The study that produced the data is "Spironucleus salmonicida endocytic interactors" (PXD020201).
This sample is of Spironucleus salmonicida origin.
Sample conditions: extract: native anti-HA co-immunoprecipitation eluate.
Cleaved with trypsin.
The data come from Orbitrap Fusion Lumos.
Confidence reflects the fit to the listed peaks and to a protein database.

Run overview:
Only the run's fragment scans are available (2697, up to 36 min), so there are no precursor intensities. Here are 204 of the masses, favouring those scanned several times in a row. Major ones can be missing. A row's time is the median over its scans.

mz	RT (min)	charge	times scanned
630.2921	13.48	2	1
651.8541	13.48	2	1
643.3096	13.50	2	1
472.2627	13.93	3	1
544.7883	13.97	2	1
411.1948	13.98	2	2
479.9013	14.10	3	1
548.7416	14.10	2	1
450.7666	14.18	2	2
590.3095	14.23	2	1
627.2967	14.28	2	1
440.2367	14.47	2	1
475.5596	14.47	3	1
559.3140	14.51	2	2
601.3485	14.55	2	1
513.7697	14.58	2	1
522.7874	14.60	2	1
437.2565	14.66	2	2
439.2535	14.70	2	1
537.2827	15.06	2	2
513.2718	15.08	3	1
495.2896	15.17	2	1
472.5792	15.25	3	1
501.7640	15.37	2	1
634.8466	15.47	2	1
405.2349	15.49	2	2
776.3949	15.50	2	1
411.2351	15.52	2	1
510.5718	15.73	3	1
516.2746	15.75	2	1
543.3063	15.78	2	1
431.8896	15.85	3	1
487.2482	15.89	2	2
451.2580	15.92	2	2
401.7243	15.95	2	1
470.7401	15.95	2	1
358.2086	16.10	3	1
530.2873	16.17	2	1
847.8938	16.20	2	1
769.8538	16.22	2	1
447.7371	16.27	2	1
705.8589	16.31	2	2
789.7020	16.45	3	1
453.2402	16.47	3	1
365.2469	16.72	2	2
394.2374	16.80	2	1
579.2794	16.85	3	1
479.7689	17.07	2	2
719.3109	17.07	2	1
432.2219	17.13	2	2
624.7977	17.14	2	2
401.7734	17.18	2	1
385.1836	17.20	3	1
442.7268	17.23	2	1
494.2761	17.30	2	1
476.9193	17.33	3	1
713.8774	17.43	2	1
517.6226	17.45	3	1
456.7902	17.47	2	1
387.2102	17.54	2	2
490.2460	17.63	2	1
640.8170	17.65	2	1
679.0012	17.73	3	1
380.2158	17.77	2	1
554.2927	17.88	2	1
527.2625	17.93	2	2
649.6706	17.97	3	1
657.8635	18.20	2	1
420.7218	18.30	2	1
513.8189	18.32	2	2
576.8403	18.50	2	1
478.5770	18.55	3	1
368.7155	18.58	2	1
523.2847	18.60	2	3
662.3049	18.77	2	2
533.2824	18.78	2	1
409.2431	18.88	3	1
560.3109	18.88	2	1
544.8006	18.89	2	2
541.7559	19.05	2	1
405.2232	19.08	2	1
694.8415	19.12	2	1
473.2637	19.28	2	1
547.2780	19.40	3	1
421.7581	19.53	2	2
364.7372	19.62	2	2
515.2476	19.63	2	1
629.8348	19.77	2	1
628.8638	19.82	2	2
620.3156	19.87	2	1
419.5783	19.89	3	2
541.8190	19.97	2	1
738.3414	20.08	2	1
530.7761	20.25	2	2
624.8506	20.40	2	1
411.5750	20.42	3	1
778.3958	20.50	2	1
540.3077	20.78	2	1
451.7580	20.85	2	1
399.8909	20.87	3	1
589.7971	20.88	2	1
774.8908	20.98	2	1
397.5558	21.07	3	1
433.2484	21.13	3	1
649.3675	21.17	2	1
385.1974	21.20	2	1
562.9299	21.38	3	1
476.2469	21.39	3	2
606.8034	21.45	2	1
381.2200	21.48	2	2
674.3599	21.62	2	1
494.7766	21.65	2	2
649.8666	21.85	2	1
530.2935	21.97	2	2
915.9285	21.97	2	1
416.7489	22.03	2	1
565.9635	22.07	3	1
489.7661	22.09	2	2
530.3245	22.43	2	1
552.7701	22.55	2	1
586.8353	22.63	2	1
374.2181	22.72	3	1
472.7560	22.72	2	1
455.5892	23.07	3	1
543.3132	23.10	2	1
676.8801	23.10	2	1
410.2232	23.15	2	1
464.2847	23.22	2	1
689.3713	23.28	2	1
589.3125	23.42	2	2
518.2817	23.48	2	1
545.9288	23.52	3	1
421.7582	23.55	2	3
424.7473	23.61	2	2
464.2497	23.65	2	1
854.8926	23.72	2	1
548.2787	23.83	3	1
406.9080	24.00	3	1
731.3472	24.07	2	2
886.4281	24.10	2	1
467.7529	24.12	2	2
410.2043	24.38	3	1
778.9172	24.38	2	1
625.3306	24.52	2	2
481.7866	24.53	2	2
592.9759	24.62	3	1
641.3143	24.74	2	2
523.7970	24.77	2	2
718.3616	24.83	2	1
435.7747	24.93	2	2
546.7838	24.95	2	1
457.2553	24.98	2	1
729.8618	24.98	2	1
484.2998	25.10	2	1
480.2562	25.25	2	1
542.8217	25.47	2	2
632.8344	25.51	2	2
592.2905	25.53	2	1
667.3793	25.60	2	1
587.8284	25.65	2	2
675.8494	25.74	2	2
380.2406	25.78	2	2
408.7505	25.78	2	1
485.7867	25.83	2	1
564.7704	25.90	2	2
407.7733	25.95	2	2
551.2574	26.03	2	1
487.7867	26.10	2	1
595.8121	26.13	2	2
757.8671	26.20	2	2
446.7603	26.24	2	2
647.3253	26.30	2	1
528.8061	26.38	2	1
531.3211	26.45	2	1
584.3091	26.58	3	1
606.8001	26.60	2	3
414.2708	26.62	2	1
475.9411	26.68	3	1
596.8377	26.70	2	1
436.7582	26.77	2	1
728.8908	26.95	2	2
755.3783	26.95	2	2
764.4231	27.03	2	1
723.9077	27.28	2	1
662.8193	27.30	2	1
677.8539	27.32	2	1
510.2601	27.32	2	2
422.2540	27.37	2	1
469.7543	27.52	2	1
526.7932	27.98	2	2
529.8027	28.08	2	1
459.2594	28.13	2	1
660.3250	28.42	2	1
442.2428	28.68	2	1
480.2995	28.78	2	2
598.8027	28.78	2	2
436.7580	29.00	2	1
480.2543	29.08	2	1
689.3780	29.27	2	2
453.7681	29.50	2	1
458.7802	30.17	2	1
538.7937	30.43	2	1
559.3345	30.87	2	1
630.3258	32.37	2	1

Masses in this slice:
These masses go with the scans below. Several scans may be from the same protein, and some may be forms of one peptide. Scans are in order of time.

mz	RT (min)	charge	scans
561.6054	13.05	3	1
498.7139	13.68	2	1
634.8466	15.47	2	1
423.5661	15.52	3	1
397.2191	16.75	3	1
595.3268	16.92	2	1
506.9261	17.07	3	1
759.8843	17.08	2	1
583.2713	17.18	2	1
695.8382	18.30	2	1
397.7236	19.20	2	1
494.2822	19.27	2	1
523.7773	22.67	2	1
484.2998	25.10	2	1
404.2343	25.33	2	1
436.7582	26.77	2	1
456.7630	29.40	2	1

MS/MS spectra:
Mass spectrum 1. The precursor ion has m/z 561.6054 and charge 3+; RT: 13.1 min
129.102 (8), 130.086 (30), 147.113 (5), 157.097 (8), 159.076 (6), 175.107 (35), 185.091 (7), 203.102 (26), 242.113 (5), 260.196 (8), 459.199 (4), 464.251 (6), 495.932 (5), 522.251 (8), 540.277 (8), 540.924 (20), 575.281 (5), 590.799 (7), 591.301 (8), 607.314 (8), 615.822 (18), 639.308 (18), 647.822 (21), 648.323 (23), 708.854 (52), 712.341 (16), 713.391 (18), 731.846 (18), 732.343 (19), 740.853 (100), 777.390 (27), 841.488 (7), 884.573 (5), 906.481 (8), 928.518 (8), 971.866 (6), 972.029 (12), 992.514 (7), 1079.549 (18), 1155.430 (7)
Assignment: TTGENTSSKGQQGM[+15.9949]LK
How sure: firm, 99%
Assigned peaks:
740.853,y14++
708.854,y14-CH4SO++
175.107,a2
130.086,y1-NH3
777.390,y7
203.102,b2
648.323,y12++ iso1
647.822,y12++
732.343,y14-NH3++
731.846,y14-H2O++
1079.549,y10
713.391,y7-CH4SO
639.308,y12-NH3++
615.822,y12-CH4SO++
712.341,y13++
928.518,y9-CH4SO
260.196,y2
540.277,y10++
129.102,y1-H2O
591.301,y11++ iso1
185.091,b2-H2O
590.799,y11++
841.488,y8-CH4SO
992.514,y9
159.076,internal-TG
464.251,y4
575.281,y5-NH3
147.113,y1
242.113,b3-H2O

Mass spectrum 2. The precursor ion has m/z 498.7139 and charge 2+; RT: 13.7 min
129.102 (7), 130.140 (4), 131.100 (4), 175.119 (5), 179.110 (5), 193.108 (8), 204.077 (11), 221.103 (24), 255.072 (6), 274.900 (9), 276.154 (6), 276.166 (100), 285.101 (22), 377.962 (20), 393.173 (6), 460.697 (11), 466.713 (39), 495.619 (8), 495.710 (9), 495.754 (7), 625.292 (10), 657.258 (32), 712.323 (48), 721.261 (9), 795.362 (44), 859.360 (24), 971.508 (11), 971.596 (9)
Assignment: HM[+15.9949]SSFDTR
How sure: firm, 99%
Assigned peaks:
276.166,y2
712.323,y6
795.362,y7-CH4SO
466.713,parent-CH4SO++
657.258,b6-CH4SO
859.360,y7
221.103,b2-CH4SO
285.101,b2
625.292,y5
721.261,b6
175.119,y1

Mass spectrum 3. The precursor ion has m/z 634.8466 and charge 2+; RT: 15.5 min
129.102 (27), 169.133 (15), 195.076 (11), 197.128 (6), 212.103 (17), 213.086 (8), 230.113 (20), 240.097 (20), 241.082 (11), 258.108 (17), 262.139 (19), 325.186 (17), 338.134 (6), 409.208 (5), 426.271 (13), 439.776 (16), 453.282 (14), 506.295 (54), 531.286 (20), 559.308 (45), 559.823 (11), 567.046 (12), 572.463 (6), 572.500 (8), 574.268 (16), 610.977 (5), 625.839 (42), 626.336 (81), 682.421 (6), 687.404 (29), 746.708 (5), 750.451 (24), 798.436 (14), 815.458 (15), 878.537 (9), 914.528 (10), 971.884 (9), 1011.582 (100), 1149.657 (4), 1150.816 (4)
Assignment: QEPVQKPSIKD
How sure: firm, 99%
Assigned peaks:
1011.582,y9
626.336,parent-NH3++
506.295,y9++
559.308,y5
625.839,parent-H2O++
687.404,y6
230.113,a2
240.097,b2-H2O
262.139,y2
325.186,internal-PVQ
258.108,b2
169.133,internal-PV-CO
815.458,y7
453.282,internal-PVQK
798.436,y7-NH3
426.271,internal-KPSI
241.082,b2-NH3
914.528,y8
338.134,b3-NH3
197.128,internal-PV

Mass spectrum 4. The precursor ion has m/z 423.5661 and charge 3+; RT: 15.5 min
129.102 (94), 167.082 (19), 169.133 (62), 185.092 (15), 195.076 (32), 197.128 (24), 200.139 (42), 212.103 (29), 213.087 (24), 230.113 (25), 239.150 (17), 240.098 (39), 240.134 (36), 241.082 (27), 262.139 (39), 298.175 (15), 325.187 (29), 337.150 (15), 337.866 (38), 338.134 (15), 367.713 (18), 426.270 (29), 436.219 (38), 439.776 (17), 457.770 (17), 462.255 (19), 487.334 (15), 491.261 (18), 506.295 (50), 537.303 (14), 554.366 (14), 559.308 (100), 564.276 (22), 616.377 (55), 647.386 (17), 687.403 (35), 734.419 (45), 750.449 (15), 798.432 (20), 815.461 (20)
Same neutral mass as scan 3, at another charge and at about the same time. The peaks in common include scan 3's y2, y5, y6, y7 and y9++.
Assignment: QEPVQKPSIKD
How sure: firm, 99%
Assigned peaks:
559.308,y5
506.295,y9++
240.098,b2-H2O
262.139,y2
436.219,b4-H2O
337.866,y9+++
687.403,y6
325.187,internal-PVQ
426.270,internal-KPSI
241.082,b2-NH3
230.113,a2
564.276,b5-H2O
798.432,y7-NH3
815.461,y7
462.255,y4
457.770,y8++
298.175,internal-PSI
338.134,b3-NH3
337.150,b3-H2O

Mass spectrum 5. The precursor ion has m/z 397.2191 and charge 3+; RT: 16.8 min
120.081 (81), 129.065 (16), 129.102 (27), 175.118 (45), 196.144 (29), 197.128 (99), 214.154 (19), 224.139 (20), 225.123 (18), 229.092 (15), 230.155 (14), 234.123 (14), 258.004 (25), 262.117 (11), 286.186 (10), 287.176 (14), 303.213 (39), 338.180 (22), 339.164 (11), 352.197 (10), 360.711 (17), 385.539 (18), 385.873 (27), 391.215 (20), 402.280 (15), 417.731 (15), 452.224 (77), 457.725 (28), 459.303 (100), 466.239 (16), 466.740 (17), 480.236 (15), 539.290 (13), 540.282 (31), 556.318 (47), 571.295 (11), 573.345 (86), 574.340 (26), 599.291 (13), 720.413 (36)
Assignment: QLNNFNGVKR
How sure: firm, 99%
Assigned peaks:
459.303,y4
573.345,y5
120.081,immonium F
452.224,b4-H2O
556.318,y5-NH3
175.118,y1
303.213,y2
720.413,y6
338.180,b3-H2O
391.215,parent-H2O+++
224.139,b2-H2O
214.154,a2
225.123,b2-NH3
466.740,y8-NH3++ iso1
360.711,y6++
466.239,y8-NH3++
402.280,y3
229.092,internal-NN
417.731,y7++
287.176,y5++
230.155,y4++
234.123,internal-NF-CO
599.291,b5-H2O
339.164,b3-NH3
262.117,internal-NF
286.186,y2-NH3
352.197,y6-NH3++

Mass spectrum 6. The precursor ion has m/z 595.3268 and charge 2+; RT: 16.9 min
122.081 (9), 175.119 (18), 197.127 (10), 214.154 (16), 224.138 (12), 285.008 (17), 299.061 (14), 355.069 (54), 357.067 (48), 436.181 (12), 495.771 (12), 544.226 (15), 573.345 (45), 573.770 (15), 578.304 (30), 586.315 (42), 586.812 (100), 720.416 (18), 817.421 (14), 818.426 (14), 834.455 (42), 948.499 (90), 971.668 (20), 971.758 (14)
The same neutral mass as scan 5, at another charge and at about the same time. The peaks in common include scan 5's y1, y5 and y6.
Assignment: QLNNFNGVKR
How sure: firm, 99%
Assigned peaks:
586.812,parent-NH3++
948.499,y8
573.345,y5
586.315,parent-H2O++
834.455,y7
720.416,y6
175.119,y1
214.154,a2
224.138,b2-H2O

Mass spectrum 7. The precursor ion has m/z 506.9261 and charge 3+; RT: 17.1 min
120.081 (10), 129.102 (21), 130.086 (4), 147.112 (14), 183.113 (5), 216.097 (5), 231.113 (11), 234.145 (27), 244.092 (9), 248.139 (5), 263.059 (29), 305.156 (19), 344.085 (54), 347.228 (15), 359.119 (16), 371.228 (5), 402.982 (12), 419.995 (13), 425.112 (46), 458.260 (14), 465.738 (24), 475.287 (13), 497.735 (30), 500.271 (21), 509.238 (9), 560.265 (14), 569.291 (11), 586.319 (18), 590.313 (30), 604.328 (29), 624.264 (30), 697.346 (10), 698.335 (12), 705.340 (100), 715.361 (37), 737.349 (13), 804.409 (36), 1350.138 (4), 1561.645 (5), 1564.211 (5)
Assignment: KIEESQVDDQLSK
How sure: firm, 99%
Assigned peaks:
705.340,y6
715.361,b6
804.409,y7
590.313,y5
234.145,y2
500.271,b4
129.102,y1-H2O
359.119,internal-DDQ
347.228,y3
458.260,y4-NH3
147.112,y1
475.287,y4
698.335,b6-NH3
569.291,b5-H2O
697.346,b6-H2O
244.092,internal-DQ
371.228,b3
216.097,internal-SQ
130.086,y1-NH3

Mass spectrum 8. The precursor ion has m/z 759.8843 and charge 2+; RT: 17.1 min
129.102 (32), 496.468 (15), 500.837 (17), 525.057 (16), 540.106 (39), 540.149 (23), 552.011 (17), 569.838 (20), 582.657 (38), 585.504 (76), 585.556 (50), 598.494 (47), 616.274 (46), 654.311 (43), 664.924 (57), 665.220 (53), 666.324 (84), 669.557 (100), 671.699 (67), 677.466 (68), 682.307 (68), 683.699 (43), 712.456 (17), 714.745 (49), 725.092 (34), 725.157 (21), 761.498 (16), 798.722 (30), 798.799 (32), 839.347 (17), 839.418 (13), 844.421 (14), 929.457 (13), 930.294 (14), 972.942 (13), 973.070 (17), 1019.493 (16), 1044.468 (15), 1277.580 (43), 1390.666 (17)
Assignment: KIEESQVDDQLSK
How sure: good, 90%
Assigned peaks:
1277.580,y11
129.102,y1-H2O
1390.666,y12
1019.493,y9
1044.468,b9
929.457,b8

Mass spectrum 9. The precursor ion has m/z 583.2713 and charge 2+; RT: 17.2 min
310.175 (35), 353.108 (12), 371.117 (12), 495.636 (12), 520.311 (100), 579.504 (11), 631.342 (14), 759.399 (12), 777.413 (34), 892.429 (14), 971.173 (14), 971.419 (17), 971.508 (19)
Assignment: EGSDEQPLYK
How sure: good, 90%
Assigned peaks:
520.311,y4
310.175,y2
777.413,y6
892.429,y7
631.342,y5-NH3
371.117,b4-H2O
759.399,y6-H2O

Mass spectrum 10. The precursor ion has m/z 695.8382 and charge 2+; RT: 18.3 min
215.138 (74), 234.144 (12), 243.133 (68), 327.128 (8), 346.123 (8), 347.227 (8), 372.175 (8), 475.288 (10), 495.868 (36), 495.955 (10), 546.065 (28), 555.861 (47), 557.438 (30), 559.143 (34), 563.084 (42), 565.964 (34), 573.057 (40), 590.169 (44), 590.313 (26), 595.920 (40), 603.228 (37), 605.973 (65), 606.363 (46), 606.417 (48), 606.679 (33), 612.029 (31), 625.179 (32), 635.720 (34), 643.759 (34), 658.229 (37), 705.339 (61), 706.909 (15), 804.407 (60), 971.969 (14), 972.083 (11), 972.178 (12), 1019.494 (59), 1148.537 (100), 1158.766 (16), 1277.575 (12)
Against scan 7, the neutral mass is about 128.09 Da lighter. Recurring here: that scan's y2, y3, y4, y5, y6 and y7. Shifted by that mass: that scan's b3 to 243.133 (b2 here), b4 to 372.175 (b3 here).
Assignment: IEESQVDDQLSK
How sure: firm, 99%
Assigned peaks:
1148.537,y10
215.138,a2
243.133,b2
705.339,y6
804.407,y7
1019.494,y9
590.313,y5
1277.575,y11
234.144,y2
475.288,y4
346.123,internal-EES
347.227,y3
372.175,b3

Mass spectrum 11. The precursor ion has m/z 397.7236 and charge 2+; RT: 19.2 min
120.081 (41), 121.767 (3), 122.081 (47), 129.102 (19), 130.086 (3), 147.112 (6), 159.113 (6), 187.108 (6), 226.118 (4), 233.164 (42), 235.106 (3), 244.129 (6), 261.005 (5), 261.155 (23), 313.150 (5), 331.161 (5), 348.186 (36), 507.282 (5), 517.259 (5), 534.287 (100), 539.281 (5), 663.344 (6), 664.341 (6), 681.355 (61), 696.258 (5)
Assignment: IFSVSNK
How sure: firm, 99%
Assigned peaks:
534.287,b5
681.355,y6
233.164,a2
120.081,immonium F
348.186,b3
261.155,b2
129.102,y1-H2O
159.113,internal-SV-CO
147.112,y1
187.108,internal-SV
664.341,y6-NH3
244.129,y2-NH3
663.344,y6-H2O
331.161,y3-NH3
517.259,y5-NH3
235.106,internal-FS
130.086,y1-NH3

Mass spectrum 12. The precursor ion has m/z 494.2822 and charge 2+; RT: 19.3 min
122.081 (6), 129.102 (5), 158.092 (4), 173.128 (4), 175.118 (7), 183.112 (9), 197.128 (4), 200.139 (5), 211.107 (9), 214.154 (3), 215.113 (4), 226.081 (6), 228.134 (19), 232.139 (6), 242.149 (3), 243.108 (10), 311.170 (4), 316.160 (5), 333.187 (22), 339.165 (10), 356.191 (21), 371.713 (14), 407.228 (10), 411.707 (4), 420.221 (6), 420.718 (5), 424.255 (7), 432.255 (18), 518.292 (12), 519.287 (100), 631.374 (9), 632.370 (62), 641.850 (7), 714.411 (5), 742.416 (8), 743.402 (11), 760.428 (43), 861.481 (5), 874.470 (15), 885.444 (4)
Assignment: LNQLSVTGR
How sure: firm, 99%
Assigned peaks:
519.287,y5
632.370,y6
760.428,y7
333.187,y3
356.191,b3
228.134,b2
432.255,y4
874.470,y8
371.713,y7-H2O++
743.402,y7-NH3
243.108,internal-NQ
339.165,b3-NH3
211.107,b2-NH3
742.416,y7-H2O
175.118,y1
232.139,y2
316.160,y3-NH3
200.139,a2
158.092,y1-NH3
215.113,y2-NH3
214.154,internal-QL-CO
242.149,internal-QL

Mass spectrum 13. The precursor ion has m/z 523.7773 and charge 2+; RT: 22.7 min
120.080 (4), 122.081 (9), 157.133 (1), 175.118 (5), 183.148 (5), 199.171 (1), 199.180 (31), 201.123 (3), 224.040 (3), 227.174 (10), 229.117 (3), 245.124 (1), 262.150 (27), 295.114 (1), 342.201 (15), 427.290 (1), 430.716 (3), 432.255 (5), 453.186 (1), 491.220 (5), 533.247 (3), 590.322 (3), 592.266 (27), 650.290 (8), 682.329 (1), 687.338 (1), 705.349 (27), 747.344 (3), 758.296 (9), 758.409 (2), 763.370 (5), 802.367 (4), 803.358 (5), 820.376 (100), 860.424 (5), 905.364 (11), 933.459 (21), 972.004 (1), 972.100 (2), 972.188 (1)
Assignment: ILDLTNDSR
How sure: firm, 99%
Assigned peaks:
820.376,y7
199.180,a2
262.150,y2
592.266,y5
705.349,y6
933.459,y8
342.201,b3
227.174,b2
491.220,y4
175.118,y1
802.367,y7-H2O
229.117,internal-LD
201.123,internal-LD-CO
245.124,y2-NH3
687.338,y6-H2O

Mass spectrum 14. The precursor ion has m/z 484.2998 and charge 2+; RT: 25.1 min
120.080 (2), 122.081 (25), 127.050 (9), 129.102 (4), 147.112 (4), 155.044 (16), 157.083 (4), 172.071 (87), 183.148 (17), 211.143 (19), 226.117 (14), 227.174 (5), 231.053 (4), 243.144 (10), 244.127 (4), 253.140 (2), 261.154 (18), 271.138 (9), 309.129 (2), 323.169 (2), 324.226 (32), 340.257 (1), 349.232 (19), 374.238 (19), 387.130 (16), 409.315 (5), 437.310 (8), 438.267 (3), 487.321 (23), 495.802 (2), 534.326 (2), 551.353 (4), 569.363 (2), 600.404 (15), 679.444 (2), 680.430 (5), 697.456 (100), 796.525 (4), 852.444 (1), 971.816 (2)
Assignment: GNVPILLNK
How sure: firm, 99%
Assigned peaks:
697.456,y6
172.071,b2
324.226,internal-PIL
487.321,y4
349.232,y6++
211.143,internal-PI
374.238,y3
261.154,y2
183.148,internal-PI-CO
155.044,b2-NH3
600.404,y5
243.144,a3
271.138,b3
437.310,internal-PILL
680.430,y6-NH3
227.174,internal-IL
551.353,internal-PILLN
129.102,y1-H2O
244.127,y2-NH3
147.112,y1
796.525,y7
340.257,internal-ILL

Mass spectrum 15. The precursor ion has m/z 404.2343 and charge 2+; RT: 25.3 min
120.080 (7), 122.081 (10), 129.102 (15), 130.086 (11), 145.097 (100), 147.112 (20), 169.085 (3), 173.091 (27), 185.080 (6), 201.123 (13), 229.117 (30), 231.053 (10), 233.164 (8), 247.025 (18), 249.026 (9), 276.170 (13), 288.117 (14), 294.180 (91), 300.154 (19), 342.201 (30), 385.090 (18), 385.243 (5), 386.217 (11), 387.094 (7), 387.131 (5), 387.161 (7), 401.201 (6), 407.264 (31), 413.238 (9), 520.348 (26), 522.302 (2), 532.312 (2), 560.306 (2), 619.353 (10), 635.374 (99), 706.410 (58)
Assignment: TADLIFK
How sure: firm, 99%
Assigned peaks:
145.097,a2
635.374,y5
294.180,y2
706.410,y6
407.264,y3
229.117,internal-DL
342.201,internal-DLI
173.091,b2
520.348,y4
147.112,y1
300.154,internal-ADL
129.102,y1-H2O
288.117,b3
201.123,internal-DL-CO
276.170,y2-H2O
130.086,y1-NH3
413.238,internal-ADLI
120.080,immonium F
401.201,b4

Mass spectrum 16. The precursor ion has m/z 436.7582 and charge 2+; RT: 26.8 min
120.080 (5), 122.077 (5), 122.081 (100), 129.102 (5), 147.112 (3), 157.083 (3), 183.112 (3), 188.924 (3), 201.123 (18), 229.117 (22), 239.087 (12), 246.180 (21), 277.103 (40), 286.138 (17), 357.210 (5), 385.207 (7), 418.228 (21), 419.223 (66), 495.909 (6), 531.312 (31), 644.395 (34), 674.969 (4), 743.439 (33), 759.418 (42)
Assignment: IDILGDVK
How sure: firm, 99%
Assigned peaks:
759.418,y7
644.395,y6
531.312,y5
229.117,b2
246.180,y2
418.228,y4
201.123,a2
286.138,internal-LGD
385.207,internal-LGDV
129.102,y1-H2O
147.112,y1

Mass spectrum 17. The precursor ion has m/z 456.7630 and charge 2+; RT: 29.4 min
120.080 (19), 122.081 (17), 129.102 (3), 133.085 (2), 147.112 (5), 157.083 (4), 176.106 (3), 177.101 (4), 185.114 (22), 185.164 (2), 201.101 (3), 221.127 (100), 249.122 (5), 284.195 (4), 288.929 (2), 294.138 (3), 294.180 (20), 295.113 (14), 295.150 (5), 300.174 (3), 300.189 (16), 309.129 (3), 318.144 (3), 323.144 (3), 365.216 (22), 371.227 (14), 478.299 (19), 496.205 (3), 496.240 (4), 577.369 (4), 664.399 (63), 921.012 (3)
Assignment: TFSVIAFK
How sure: firm, 99%
Assigned peaks:
221.127,a2
664.399,y6
365.216,y3
294.180,y2
120.080,immonium F
478.299,y4
300.189,internal-SVI
371.227,internal-SVIA
147.112,y1
249.122,b2
577.369,y5
284.195,internal-VIA
318.144,b3-H2O
129.102,y1-H2O

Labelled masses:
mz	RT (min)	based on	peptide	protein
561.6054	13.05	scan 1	TTGENTSSKGQQGM[+15.9949]LK	Uncharacterized protein (A0A9P8S141)
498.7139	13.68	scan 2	HM[+15.9949]SSFDTR	Uncharacterized protein (A0A9P8S141)
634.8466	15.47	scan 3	QEPVQKPSIKD	Uncharacterized protein (A0A9P8S141)
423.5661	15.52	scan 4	QEPVQKPSIKD	Uncharacterized protein (A0A9P8S141)
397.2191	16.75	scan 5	QLNNFNGVKR	Uncharacterized protein (A0A9P8S141)
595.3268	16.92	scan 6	QLNNFNGVKR	Uncharacterized protein (A0A9P8S141)
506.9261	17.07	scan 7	KIEESQVDDQLSK	Uncharacterized protein (A0A9P8S141)
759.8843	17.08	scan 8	KIEESQVDDQLSK	Uncharacterized protein (A0A9P8S141)
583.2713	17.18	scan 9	EGSDEQPLYK	a variant or close relative of Uncharacterized protein (A0A9P8S141)
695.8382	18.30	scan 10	IEESQVDDQLSK	Uncharacterized protein (A0A9P8S141)
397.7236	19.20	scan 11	IFSVSNK	a variant or close relative of Uncharacterized protein (A0A9P8S141)
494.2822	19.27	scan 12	LNQLSVTGR	Uncharacterized protein (A0A9P8S141)
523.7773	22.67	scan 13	ILDLTNDSR	Uncharacterized protein (A0A9P8S141)
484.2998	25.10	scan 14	GNVPILLNK	Uncharacterized protein (A0A9P8S141)
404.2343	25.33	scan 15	TADLIFK	Uncharacterized protein (A0A9P8S141)
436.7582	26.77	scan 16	IDILGDVK	Uncharacterized protein (A0A9P8S141)
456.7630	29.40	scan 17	TFSVIAFK	Uncharacterized protein (A0A9P8S141)

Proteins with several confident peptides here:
- Scans 1, 2, 3, 4, 5, 6, 7, 8, 9, 10, 11, 12, 13, 14, 15, 16 and 17: 14 peptides of Uncharacterized protein (SS50377_20008, A0A9P8S141) or of its close relatives.